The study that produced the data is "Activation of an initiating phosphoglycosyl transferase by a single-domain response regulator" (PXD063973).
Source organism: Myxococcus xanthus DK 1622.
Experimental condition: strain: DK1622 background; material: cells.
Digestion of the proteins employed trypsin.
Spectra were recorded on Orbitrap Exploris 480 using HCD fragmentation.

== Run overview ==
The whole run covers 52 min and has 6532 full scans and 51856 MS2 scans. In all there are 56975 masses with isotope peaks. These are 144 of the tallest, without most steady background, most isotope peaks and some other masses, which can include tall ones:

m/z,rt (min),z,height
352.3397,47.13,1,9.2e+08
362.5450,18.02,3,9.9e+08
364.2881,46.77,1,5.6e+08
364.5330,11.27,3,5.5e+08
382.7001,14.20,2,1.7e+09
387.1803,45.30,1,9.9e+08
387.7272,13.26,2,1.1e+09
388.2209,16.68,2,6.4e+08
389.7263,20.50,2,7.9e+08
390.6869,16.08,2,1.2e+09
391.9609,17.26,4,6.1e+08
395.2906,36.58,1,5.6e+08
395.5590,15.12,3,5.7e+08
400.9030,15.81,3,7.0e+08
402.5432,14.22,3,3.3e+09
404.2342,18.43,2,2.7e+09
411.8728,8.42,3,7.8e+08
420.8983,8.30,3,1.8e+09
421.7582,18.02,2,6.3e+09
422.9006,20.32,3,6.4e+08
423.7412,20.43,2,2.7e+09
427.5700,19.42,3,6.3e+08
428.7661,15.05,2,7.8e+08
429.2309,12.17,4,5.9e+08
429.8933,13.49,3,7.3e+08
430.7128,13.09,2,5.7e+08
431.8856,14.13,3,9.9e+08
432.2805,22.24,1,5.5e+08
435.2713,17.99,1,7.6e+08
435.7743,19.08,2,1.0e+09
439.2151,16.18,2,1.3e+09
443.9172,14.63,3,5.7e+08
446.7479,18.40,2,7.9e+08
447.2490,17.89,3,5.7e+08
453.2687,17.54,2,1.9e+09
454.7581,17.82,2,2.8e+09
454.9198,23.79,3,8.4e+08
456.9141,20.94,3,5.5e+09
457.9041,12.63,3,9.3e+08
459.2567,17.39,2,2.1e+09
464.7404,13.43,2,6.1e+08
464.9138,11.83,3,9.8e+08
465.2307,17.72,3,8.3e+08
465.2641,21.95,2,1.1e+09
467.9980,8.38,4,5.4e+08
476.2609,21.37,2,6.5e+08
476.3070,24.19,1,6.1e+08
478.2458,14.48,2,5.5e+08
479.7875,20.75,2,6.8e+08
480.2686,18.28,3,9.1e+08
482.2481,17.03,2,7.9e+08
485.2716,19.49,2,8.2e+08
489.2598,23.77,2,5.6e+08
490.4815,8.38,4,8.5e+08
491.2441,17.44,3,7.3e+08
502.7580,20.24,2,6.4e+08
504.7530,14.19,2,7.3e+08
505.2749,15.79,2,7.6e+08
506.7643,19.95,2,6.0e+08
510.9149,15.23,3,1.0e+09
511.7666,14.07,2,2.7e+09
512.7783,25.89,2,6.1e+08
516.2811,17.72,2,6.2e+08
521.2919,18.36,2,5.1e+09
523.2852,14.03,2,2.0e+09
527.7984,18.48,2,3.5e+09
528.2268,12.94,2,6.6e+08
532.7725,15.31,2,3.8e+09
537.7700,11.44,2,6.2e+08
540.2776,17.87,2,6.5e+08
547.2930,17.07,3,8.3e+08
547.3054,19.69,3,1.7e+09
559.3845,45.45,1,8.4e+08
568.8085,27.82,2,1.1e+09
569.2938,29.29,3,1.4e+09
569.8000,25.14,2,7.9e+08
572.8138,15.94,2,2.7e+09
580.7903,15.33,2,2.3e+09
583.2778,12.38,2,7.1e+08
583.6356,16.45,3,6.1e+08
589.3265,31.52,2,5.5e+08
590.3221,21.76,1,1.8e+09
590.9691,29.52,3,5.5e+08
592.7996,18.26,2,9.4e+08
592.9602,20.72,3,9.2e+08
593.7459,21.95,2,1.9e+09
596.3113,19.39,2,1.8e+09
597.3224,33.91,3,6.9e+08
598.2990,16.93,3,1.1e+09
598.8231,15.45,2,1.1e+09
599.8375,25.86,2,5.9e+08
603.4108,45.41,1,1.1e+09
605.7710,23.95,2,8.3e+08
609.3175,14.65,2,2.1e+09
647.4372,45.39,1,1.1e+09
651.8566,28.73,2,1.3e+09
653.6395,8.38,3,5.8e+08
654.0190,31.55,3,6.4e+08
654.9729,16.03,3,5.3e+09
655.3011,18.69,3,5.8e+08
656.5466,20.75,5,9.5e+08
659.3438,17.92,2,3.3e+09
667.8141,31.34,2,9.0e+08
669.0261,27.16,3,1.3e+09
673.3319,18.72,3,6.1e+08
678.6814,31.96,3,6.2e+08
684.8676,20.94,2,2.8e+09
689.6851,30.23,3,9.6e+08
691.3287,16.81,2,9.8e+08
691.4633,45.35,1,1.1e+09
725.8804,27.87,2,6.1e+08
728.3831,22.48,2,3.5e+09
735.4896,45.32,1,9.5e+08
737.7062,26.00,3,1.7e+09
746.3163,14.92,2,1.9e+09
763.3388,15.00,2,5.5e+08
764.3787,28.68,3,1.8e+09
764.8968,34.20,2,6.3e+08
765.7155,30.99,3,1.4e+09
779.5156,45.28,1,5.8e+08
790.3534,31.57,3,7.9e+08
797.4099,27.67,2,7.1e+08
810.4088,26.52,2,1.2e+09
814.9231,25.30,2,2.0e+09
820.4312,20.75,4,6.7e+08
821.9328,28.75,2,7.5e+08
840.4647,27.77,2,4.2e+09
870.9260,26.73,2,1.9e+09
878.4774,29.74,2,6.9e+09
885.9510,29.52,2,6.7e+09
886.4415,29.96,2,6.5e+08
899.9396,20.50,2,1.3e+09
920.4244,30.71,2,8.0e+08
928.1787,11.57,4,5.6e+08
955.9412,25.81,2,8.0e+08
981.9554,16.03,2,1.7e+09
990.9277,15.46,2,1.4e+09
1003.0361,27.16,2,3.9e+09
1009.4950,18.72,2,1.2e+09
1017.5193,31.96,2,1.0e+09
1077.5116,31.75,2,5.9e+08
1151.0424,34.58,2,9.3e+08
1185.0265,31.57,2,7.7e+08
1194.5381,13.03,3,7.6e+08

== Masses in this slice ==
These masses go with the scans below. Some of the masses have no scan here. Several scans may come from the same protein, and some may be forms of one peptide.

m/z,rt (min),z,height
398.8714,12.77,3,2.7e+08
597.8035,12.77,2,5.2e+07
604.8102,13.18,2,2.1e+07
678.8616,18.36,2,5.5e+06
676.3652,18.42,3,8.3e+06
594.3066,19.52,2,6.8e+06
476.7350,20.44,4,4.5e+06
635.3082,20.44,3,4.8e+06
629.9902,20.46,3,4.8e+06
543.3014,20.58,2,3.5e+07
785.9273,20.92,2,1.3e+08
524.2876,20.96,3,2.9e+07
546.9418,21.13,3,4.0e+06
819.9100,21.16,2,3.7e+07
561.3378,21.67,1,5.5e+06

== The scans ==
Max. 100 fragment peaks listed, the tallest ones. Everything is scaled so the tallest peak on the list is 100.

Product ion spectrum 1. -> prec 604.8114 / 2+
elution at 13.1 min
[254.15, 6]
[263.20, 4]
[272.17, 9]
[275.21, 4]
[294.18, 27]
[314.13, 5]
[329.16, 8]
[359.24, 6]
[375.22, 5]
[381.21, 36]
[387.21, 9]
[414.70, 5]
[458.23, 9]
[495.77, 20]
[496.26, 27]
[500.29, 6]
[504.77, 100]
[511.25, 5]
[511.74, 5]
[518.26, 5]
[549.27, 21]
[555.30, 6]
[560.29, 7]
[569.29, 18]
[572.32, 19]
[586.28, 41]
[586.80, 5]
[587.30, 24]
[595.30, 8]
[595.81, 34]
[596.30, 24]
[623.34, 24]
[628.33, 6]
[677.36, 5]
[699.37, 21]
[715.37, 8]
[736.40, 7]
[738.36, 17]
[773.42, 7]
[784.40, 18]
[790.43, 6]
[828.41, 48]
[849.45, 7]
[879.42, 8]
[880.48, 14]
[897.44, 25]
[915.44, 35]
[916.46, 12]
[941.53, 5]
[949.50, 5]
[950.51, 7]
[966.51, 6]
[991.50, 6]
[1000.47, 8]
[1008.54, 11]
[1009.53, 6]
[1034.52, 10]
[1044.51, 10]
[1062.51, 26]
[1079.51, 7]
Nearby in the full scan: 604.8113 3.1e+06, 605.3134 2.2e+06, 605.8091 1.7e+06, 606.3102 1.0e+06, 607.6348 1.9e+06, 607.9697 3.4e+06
Assigned peaks:
ion	m/z
y2 +FK	294.18
y3 +S	381.21
y5 +LE	623.34
y6 +D	738.36
y7 +K(me)	880.48
y8 +Q	1008.54
y8++	504.77
y9++ +E	569.29
b5	586.28
b6 +L	699.37
b7 +E	828.41
b7++	414.70
b8 +S	915.44
b8++	458.23
b9 +F	1062.51
y8-NH3	991.50
y8-H2O++	495.77
y8-NH3++	496.26
y9-H2O++	560.29
b8-H2O	897.44
b9-H2O	1044.51
a9	1034.52
parent-H2O++	595.81
parent-NH3++	596.30
Suggested sequence: AEQK(me)DLESFK, 0.90
From: Uncharacterized protein (MXAN_2454, Q1D9J9)

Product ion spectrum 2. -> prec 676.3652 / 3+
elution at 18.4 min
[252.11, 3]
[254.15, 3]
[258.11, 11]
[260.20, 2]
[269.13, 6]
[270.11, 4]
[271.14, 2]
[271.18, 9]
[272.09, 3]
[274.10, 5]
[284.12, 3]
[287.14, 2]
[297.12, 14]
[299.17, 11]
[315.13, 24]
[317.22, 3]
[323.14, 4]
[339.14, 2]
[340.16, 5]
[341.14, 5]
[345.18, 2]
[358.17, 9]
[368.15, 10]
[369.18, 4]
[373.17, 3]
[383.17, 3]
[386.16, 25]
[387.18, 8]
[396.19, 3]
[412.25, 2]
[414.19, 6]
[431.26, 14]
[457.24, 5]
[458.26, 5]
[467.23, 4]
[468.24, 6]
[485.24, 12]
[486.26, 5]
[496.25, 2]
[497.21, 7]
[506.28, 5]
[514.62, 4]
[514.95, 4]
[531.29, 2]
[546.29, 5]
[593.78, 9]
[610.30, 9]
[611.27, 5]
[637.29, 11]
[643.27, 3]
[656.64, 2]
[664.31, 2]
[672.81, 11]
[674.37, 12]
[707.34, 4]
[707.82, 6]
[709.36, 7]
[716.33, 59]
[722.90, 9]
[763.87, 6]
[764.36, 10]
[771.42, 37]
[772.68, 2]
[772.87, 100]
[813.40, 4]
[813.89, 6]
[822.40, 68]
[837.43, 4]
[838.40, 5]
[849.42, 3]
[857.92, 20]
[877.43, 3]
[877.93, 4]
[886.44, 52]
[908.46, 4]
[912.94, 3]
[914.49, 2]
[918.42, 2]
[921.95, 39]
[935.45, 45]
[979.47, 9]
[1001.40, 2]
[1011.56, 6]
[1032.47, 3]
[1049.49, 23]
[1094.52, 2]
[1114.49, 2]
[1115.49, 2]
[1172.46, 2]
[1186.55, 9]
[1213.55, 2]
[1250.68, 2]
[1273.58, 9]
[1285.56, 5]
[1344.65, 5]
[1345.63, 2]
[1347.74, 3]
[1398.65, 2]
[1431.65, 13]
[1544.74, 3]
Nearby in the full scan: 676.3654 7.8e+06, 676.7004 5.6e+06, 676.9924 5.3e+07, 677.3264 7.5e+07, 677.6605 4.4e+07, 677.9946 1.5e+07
Assigned peaks:
ion	m/z
y8	914.49
y9 +P	1011.56
y9++	506.28
y12 +PAA	1250.68
y13 +P	1347.74
y13++	674.37
y14++ +P	722.90
y15++ +P	771.42
b4	387.18
b5 +V	486.26
y4-H2O	457.24
b3-H2O	254.15
b4-H2O	369.18
b5-H2O	468.24
a5	458.26
Suggested sequence: LTGDVPPPPAAPPDVKAEQK, 0.90
From: Uncharacterized protein (MXAN_2454, Q1D9J9)

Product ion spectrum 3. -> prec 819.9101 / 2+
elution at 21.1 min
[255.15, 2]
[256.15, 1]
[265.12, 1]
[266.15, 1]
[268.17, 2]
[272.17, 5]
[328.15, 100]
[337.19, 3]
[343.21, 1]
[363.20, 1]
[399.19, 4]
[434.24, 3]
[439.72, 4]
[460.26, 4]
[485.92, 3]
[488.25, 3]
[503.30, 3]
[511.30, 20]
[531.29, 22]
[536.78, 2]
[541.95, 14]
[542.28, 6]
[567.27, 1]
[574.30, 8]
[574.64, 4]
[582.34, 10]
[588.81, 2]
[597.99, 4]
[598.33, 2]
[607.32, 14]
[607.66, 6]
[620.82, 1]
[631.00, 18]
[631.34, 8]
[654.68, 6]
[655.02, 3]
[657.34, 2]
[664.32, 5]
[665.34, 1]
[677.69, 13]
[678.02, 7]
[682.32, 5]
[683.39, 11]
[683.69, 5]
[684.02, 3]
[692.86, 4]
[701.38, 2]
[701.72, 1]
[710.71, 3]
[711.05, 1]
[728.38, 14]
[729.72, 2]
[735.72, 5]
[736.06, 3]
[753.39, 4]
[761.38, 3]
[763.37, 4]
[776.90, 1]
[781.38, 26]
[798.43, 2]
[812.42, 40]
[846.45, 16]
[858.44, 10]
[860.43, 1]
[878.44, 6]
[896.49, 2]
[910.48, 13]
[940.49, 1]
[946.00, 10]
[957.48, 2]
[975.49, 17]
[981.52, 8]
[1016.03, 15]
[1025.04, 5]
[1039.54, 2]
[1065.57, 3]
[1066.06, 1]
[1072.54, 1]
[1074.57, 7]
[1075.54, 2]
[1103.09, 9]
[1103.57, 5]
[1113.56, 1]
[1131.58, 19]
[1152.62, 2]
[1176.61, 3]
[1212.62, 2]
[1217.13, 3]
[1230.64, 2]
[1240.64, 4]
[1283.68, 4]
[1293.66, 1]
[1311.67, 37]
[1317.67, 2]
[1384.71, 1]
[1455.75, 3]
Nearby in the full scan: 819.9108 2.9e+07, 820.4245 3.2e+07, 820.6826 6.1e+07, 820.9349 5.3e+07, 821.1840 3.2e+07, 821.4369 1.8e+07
Assigned peaks:
ion	m/z
y3 +PPD	328.15
y4 +A	399.19
y6 +PA	567.27
y7 +P	664.32
y8 +P	761.38
y9 +P	858.44
b7	682.32
b8 +V	781.38
b9 +P	878.44
b9++	439.72
b10 +P	975.49
b10++	488.25
b11 +P	1072.54
b11++	536.78
b13 +PA	1240.64
b13++	620.82
b14 +A	1311.67
b16++ +PP	753.39
b8-H2O	763.37
b9-H2O	860.43
b10-H2O	957.48
b14-H2O	1293.66
a14	1283.68
PPA internal	266.15
PPAA internal	337.19
PPPA internal	363.20
PPPAA internal	434.24
PPPPA internal	460.26
PPPPAA internal	531.29
Suggested sequence: HASLTGDVPPPPAAPPD, 0.99
From: Uncharacterized protein (MXAN_2454, Q1D9J9)

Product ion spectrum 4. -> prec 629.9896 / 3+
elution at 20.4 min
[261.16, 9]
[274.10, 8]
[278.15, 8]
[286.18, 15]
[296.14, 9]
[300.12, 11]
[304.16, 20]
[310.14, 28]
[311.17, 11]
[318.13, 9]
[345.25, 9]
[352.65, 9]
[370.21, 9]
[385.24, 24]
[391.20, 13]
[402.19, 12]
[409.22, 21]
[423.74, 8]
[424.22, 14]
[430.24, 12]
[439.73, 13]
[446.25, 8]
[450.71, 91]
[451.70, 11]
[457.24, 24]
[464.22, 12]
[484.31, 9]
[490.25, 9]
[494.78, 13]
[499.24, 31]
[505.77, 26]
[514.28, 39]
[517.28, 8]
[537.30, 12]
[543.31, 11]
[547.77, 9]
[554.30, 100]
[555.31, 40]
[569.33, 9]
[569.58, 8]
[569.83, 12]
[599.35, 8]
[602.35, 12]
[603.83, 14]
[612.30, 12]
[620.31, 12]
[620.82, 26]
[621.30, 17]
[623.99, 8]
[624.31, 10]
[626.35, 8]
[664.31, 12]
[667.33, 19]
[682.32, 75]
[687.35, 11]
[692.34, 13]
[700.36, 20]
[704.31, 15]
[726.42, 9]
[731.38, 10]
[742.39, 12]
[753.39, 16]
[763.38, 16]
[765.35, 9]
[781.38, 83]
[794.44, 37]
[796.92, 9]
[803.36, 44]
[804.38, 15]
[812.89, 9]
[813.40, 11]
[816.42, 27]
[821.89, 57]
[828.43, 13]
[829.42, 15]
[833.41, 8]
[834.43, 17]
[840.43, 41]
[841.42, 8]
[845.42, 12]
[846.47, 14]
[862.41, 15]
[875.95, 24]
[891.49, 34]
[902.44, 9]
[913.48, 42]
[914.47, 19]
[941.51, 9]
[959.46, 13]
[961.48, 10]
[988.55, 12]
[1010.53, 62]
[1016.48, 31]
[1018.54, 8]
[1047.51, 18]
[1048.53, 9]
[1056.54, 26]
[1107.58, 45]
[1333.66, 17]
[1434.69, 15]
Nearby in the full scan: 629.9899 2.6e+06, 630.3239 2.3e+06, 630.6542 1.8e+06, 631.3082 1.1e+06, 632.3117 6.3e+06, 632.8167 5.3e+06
Assigned peaks:
ion	m/z
y5	555.31
y6 +A	626.35
y8 +PA	794.44
y9 +P	891.49
y9++	446.25
y10 +P	988.55
y10++	494.78
y11++ +P	543.31
y16++	796.92
y17++ +S	840.43
y18++ +A	875.95
b3 +HAS	296.14
b4 +L	409.22
b7 +TGD(na)	704.31
b7++	352.65
b8 +V	803.36
b8++	402.19
b9++ +P	450.71
b10++ +P	499.24
b11++ +P	547.77
b14 +PAA	1333.66
b14++	667.33
b17++ +PPD	821.89
y5-H2O	537.30
y15-H2O++	731.38
b4-H2O	391.20
b17-H2O++	812.89
b18-H2O++	862.41
parent-H2O+++	623.99
parent-NH3+++	624.31
PPD internal	310.14
b17-H2O++ isotope	813.40
Suggested sequence: HASLTGDVPPPPAAPPDVK and a sodium ion in place of a proton (+21.982 Da), position not fixed by the fragments, 0.90
From: Uncharacterized protein (MXAN_2454, Q1D9J9)

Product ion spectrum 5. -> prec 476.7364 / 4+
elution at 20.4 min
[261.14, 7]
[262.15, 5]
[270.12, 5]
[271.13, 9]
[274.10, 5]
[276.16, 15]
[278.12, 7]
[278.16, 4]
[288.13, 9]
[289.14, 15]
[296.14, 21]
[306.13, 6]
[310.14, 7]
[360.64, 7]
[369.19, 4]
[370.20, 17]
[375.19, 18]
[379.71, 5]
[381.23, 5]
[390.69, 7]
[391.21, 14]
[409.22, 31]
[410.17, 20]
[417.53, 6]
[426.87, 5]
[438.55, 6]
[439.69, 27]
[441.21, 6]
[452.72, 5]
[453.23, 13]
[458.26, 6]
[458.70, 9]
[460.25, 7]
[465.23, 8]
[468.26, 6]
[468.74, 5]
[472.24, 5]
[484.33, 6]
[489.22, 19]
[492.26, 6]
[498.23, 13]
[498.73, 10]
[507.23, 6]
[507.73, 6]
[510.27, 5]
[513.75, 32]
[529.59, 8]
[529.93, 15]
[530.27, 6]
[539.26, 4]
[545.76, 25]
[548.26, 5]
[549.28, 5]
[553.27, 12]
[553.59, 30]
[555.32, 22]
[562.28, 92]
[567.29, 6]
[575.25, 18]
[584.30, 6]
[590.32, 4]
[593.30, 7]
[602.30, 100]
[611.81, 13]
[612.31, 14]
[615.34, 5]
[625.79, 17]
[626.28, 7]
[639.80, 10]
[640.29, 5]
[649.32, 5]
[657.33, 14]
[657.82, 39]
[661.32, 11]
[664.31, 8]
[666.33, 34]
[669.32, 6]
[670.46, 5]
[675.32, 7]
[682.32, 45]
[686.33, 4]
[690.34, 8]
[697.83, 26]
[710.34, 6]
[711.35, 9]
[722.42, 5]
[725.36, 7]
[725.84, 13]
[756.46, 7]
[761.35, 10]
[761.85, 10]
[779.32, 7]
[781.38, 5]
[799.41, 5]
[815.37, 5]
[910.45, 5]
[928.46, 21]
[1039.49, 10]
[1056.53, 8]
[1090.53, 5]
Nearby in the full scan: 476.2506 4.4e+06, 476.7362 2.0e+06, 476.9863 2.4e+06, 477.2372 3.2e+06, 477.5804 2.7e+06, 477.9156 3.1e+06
Assigned peaks: no assignments
Suggested sequence: no confident match

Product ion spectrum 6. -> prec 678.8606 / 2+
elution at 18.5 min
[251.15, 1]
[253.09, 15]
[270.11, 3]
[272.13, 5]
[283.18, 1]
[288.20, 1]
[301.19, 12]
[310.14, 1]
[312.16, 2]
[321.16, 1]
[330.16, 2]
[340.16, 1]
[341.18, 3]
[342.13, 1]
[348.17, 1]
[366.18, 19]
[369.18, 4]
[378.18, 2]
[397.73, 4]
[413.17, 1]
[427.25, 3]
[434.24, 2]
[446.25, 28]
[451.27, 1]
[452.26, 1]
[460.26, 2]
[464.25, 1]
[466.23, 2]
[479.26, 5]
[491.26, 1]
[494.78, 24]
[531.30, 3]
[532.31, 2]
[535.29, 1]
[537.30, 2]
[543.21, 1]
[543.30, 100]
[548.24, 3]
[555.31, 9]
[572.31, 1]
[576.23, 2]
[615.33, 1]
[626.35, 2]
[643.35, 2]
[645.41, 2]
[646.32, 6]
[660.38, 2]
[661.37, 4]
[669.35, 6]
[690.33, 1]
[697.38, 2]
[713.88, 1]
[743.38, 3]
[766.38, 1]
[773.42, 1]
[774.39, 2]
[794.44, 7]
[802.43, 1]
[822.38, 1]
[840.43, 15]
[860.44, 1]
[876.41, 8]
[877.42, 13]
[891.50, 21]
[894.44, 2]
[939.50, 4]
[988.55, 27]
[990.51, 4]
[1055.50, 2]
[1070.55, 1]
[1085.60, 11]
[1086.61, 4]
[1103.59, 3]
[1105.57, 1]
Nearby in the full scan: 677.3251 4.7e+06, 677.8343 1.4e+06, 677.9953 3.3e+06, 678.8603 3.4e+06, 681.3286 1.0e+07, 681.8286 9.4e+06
Relative to scan 4, this peptide measures about 531.24 Da lighter. Recurring here: scan 4's y5, y6, y8, y9, y9++, y10, y10++ and y11++. Moved by the same mass: scan 4's b8 to 272.13 (b3 here).
Assigned peaks:
ion	m/z
y5	555.31
y6 +A	626.35
y7 +A	697.38
y8 +P	794.44
y8++	397.73
y9 +P	891.50
y9++	446.25
y10 +P	988.55
y10++	494.78
y11 +P	1085.60
y11++	543.30
b3 +GDV	272.13
b4 +P	369.18
b5 +P	466.23
y5-H2O	537.30
a4	341.18
PPD internal	310.14
DVP internal	312.16
PPPAA internal	434.24
PPPPA internal	460.26
PPPPAA internal	531.30
Suggested sequence: GDVPPPPAAPPDVK, 0.99
From: Uncharacterized protein (MXAN_2454, Q1D9J9)

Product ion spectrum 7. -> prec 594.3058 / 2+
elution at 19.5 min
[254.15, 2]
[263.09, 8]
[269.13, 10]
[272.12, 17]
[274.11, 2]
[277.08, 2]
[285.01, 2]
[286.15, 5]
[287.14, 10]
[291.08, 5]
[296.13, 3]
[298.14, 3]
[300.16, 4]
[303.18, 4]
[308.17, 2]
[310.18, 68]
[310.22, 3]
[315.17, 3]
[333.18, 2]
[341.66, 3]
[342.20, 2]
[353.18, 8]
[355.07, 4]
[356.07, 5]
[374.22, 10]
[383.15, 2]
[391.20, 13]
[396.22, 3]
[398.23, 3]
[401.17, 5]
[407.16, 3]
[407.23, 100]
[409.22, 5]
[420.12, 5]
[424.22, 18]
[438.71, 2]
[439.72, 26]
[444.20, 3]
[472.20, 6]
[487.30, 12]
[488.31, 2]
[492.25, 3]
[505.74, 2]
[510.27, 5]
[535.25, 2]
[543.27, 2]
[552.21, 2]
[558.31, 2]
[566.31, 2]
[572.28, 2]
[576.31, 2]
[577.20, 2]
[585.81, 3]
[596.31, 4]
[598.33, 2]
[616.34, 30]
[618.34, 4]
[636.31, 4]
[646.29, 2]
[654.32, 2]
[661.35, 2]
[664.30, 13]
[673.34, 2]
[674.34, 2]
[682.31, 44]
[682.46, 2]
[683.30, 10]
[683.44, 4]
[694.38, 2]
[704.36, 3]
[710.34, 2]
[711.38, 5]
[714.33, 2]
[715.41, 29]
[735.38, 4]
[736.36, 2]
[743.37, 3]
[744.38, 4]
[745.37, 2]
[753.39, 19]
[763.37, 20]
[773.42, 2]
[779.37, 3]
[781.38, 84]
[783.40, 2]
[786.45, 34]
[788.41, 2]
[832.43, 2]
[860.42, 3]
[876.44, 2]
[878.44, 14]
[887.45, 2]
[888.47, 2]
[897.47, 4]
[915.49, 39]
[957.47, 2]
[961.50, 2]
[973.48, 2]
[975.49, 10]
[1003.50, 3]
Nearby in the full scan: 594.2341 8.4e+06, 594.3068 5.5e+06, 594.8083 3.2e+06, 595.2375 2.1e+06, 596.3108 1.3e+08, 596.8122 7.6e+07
Compared with scan 3, this peptide measures about 451.21 Da lighter. Shared peaks include that scan's b7, b8, b9, b9++ and b10. Moved by the same mass: scan 3's y8 to 310.18 (y3 here), y9 to 407.23 (y4 here).
Assigned peaks:
ion	m/z
y3 +PPP	310.18
y4 +P	407.23
b3 +HAS	296.13
b4 +L	409.22
b5 +T	510.27
b7 +GD	682.31
b7++	341.66
b8 +V	781.38
b8++	391.20
b9 +P	878.44
b9++	439.72
b10 +P	975.49
y10-H2O	961.50
b5-H2O	492.25
b7-H2O	664.30
b8-H2O	763.37
b9-H2O	860.42
b10-H2O	957.47
a7	654.32
a8	753.39
GDV internal	272.12
Suggested sequence: HASLTGDVPPPP, 0.99
From: Uncharacterized protein (MXAN_2454, Q1D9J9)

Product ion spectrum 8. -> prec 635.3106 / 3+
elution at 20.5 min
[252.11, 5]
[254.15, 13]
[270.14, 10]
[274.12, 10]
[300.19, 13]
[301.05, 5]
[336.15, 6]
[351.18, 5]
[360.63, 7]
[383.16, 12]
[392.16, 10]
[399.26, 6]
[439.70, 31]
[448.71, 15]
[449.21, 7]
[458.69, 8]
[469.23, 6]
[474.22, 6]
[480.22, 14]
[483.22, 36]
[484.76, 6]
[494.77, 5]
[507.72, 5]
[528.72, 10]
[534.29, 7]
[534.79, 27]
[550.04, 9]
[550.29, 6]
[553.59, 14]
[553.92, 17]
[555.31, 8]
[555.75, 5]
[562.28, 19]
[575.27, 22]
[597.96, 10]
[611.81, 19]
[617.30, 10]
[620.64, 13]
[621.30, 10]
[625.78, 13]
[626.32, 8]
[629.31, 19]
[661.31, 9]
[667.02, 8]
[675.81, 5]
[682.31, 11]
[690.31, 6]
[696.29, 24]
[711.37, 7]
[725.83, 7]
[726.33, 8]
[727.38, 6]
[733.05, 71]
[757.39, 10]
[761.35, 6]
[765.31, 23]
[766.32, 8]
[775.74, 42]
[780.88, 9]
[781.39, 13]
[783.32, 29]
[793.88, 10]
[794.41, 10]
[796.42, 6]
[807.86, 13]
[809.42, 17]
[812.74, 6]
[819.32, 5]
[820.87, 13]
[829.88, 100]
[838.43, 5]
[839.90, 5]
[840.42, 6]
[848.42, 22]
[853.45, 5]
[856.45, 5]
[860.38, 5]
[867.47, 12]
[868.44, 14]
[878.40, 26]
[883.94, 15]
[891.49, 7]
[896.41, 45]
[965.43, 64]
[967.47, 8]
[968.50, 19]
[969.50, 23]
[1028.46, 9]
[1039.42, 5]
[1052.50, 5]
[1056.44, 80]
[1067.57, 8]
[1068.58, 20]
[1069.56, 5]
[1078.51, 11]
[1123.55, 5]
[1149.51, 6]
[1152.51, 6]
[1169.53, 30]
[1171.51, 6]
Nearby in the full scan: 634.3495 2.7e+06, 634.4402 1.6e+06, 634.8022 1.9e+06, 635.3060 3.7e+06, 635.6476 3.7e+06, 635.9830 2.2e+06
Assigned peaks: no assignments
Suggested sequence: unknown

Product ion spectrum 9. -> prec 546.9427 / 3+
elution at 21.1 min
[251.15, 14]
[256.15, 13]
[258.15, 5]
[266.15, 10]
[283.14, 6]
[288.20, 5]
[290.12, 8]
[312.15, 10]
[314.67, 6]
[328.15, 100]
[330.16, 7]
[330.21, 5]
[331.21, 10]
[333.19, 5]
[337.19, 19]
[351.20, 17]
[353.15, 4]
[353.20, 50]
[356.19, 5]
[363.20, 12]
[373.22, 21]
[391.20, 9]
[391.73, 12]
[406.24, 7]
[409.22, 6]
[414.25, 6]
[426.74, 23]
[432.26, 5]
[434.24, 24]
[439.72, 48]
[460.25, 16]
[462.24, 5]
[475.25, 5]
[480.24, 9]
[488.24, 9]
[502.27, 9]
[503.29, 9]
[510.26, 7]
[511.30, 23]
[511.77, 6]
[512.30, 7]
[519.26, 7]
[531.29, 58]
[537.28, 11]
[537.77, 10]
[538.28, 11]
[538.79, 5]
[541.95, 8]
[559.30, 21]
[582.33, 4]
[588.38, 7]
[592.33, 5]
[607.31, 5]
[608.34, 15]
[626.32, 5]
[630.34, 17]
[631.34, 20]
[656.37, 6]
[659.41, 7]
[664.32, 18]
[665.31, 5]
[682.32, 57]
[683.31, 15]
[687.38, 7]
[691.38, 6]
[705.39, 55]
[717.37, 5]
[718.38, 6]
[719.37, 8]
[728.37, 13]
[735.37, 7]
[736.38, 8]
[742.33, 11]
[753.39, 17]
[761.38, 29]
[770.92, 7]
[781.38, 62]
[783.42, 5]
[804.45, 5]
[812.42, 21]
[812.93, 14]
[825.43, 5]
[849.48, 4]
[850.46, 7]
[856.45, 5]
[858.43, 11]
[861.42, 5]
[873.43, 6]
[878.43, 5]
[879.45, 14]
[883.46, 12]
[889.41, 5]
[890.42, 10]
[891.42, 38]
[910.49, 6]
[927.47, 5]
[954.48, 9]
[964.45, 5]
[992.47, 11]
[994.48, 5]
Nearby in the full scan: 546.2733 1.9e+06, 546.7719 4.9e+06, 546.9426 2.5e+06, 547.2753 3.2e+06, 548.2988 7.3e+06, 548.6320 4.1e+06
The same neutral mass as scan 3, at another charge and at about the same time. Shared peaks include scan 3's b9, b9++, b10++, b16++, y3, y7, y8 and y9.
Assigned peaks:
ion	m/z
y3 +PPD	328.15
y7	664.32
y8 +P	761.38
y9 +P	858.43
b4	409.22
b5 +T	510.26
b7 +GD	682.32
b8 +V	781.38
b8++	391.20
b9 +P	878.43
b9++	439.72
b10++ +P	488.24
b16++	753.39
PPA internal	266.15
DVP internal	312.15
PPAA internal	337.19
PPPA internal	363.20
PPPAA internal	434.24
PPPPA internal	460.25
PPPPAA internal	531.29
Suggested sequence: HASLTGDVPPPPAAPPD, 0.99
From: Uncharacterized protein (MXAN_2454, Q1D9J9)

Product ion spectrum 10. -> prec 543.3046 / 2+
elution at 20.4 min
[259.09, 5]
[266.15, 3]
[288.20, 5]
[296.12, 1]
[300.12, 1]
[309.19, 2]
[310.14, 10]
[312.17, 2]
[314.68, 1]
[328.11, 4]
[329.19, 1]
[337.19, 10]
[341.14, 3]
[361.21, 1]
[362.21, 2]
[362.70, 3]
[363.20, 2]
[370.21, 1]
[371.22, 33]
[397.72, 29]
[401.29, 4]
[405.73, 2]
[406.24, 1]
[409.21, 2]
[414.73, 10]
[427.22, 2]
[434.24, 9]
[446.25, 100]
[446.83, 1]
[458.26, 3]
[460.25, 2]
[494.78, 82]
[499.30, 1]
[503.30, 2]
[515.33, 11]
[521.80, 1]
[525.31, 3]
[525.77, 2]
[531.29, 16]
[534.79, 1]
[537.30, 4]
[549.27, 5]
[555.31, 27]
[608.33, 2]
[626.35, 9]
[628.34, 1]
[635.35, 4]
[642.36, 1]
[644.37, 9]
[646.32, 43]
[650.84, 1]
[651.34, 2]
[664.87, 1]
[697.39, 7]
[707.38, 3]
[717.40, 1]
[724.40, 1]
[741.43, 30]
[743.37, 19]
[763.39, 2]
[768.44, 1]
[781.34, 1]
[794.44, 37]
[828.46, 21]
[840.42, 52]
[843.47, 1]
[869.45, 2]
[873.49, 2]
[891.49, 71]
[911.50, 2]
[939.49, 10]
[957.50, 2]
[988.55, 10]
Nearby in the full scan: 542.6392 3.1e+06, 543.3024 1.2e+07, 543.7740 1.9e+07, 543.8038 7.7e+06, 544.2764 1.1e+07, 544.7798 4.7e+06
Relative to scan 6, this peptide measures about 271.11 Da lighter. The peaks in common include that scan's y6, y7, y8, y8++, y9, y9++, y10 and y10++.
Assigned peaks:
ion	m/z
y3 +DVK	361.21
y4 +P	458.26
y5 +P	555.31
y6 +A	626.35
y7 +A	697.39
y8 +P	794.44
y8++	397.72
y9 +P	891.49
y9++	446.25
y10 +P	988.55
y10++	494.78
b5	460.25
b6 +A	531.29
b9 +PPD	840.42
b10 +V	939.49
y5-H2O	537.30
y9-H2O	873.49
a6	503.30
a10	911.50
parent-NH3++	534.79
PPA internal	266.15
PPD internal	310.14
PPAA internal	337.19
PPDV internal	409.21
PPPAA internal	434.24
PAAPPD internal	549.27
Suggested sequence: PPPPAAPPDVK, 0.99
From: Uncharacterized protein (MXAN_2454, Q1D9J9)

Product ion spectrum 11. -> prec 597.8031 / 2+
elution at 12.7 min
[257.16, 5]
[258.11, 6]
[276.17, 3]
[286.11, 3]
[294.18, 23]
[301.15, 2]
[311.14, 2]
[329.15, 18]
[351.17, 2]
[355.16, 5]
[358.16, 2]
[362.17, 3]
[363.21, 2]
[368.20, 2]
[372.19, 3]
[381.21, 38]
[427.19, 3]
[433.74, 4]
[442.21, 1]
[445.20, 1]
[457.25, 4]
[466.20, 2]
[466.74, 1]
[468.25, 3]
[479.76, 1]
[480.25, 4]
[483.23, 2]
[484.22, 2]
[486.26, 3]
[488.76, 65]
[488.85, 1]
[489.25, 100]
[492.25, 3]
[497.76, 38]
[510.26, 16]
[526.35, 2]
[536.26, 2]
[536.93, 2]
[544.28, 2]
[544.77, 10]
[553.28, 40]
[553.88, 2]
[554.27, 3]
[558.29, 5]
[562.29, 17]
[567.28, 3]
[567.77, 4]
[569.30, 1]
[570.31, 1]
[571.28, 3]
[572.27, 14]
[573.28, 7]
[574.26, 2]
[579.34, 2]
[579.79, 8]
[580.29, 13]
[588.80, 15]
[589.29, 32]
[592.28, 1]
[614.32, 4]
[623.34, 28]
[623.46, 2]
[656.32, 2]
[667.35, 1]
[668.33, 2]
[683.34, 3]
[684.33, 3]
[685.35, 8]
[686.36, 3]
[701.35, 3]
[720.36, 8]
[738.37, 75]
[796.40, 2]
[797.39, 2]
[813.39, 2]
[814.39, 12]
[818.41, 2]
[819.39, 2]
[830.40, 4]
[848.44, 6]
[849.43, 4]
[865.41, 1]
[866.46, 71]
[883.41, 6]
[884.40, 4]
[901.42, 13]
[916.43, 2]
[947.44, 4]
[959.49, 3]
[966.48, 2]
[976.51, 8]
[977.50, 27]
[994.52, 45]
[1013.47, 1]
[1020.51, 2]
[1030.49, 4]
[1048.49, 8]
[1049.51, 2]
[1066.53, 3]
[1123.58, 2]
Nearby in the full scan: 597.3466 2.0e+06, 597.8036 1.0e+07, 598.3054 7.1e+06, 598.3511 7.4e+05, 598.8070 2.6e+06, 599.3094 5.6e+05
Against scan 1, this peptide measures about 14.02 Da lighter. Recurring here: that scan's y2, y3, y5 and y6. Shifted by that mass: that scan's b5 to 572.27, b6 to 685.35, b7 to 814.39, b8 to 901.42, b9 to 1048.49.
Assigned peaks:
ion	m/z
y2 +FK	294.18
y3 +S	381.21
y4 +E	510.26
y5 +L	623.34
y6 +D	738.37
y7 +K	866.46
y7++	433.74
y8 +Q	994.52
y8++	497.76
y9++ +E	562.29
b3 +AEQ	329.15
b4 +K	457.25
b5 +D	572.27
b6 +L	685.35
b7 +E	814.39
b8 +S	901.42
b9 +F	1048.49
y2-H2O	276.17
y3-H2O	363.21
y4-H2O	492.25
y6-H2O	720.36
y7-NH3	849.43
y8-H2O	976.51
y8-NH3	977.50
y8-H2O++	488.76
y8-NH3++	489.25
y9-H2O++	553.28
b3-H2O	311.14
b6-H2O	667.35
b8-H2O	883.41
b8-NH3	884.40
b8-H2O++	442.21
b9-H2O	1030.49
a3	301.15
a9	1020.51
parent-H2O++	588.80
parent-NH3++	589.29
QK internal	257.16
EQ internal	258.11
DLE internal	358.16
QKD internal	372.19
DLES internal	445.20
KDLE internal	486.26
Suggested sequence: AEQKDLESFK, 0.99
From: Uncharacterized protein (MXAN_2454, Q1D9J9)

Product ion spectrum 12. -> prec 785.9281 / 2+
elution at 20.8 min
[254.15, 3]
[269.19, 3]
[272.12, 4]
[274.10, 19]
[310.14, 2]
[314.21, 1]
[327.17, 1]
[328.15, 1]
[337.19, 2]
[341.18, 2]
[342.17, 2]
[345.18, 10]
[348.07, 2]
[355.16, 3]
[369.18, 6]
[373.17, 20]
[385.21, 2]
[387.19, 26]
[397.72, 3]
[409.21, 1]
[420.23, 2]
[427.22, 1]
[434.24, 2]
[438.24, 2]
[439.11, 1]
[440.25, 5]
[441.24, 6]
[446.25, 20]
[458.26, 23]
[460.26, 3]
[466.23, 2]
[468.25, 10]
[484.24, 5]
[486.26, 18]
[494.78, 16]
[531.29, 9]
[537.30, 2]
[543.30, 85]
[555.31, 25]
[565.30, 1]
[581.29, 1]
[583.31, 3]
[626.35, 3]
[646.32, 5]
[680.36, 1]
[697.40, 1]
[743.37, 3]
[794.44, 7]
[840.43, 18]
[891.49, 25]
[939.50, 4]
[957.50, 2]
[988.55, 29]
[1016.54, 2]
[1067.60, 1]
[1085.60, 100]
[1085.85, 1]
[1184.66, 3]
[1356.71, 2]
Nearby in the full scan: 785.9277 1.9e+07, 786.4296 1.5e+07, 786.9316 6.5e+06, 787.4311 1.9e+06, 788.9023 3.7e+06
Compared with scan 6, this peptide measures about 214.13 Da heavier. The peaks in common include scan 6's y8, y8++, y9, y9++, y10, y10++, y11 and y11++. Moved by the same mass: that scan's b3 to 486.26 (b5 here), b4 to 583.31 (b6 here), b5 to 680.36 (b7 here).
Assigned peaks:
ion	m/z
y4	458.26
y5 +P	555.31
y6 +A	626.35
y8 +PA	794.44
y8++	397.72
y9 +P	891.49
y9++	446.25
y10 +P	988.55
y10++	494.78
y11 +P	1085.60
y11++	543.30
y12 +V	1184.66
y14 +GD	1356.71
b4	387.19
b5 +V	486.26
b6 +P	583.31
b7 +P	680.36
b11	1016.54
y4-H2O	440.25
y4-NH3	441.24
y5-H2O	537.30
y11-H2O	1067.60
b3-H2O	254.15
b4-H2O	369.18
b5-H2O	468.25
b6-H2O	565.30
GDV internal	272.12
TGD internal	274.10
PPD internal	310.14
PPAA internal	337.19
TGDV internal	373.17
DVPP internal	409.21
PPPAA internal	434.24
PPPPA internal	460.26
PPPPAA internal	531.29
Suggested sequence: LTGDVPPPPAAPPDVK, 0.99
From: Uncharacterized protein (MXAN_2454, Q1D9J9)

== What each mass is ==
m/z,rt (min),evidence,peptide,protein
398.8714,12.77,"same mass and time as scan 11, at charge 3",AEQKDLESFK,Uncharacterized protein (Q1D9J9)
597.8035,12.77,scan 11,AEQKDLESFK,Uncharacterized protein (Q1D9J9)
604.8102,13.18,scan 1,AEQK(me)DLESFK,Uncharacterized protein (Q1D9J9)
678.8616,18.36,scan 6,GDVPPPPAAPPDVK,Uncharacterized protein (Q1D9J9)
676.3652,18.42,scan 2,LTGDVPPPPAAPPDVKAEQK,Uncharacterized protein (Q1D9J9)
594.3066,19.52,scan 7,HASLTGDVPPPP,Uncharacterized protein (Q1D9J9)
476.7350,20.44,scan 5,unknown,-
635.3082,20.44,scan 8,unknown,-
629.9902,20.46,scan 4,"HASLTGDVPPPPAAPPDVK and a sodium ion in place of a proton (+21.982 Da), position not fixed by the fragments",Uncharacterized protein (Q1D9J9)
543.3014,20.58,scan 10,PPPPAAPPDVK,Uncharacterized protein (Q1D9J9)
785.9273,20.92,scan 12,LTGDVPPPPAAPPDVK,Uncharacterized protein (Q1D9J9)
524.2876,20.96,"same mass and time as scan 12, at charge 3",LTGDVPPPPAAPPDVK,Uncharacterized protein (Q1D9J9)
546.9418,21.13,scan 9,HASLTGDVPPPPAAPPD,Uncharacterized protein (Q1D9J9)
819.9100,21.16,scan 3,HASLTGDVPPPPAAPPD,Uncharacterized protein (Q1D9J9)
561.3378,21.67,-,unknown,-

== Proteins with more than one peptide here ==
- Scans 1, 2, 3, 4, 6, 7, 9, 10, 11 and 12: 8 peptides of Uncharacterized protein (MXAN_2454, Q1D9J9). These scans cover residues 152-180 of its 193 residues.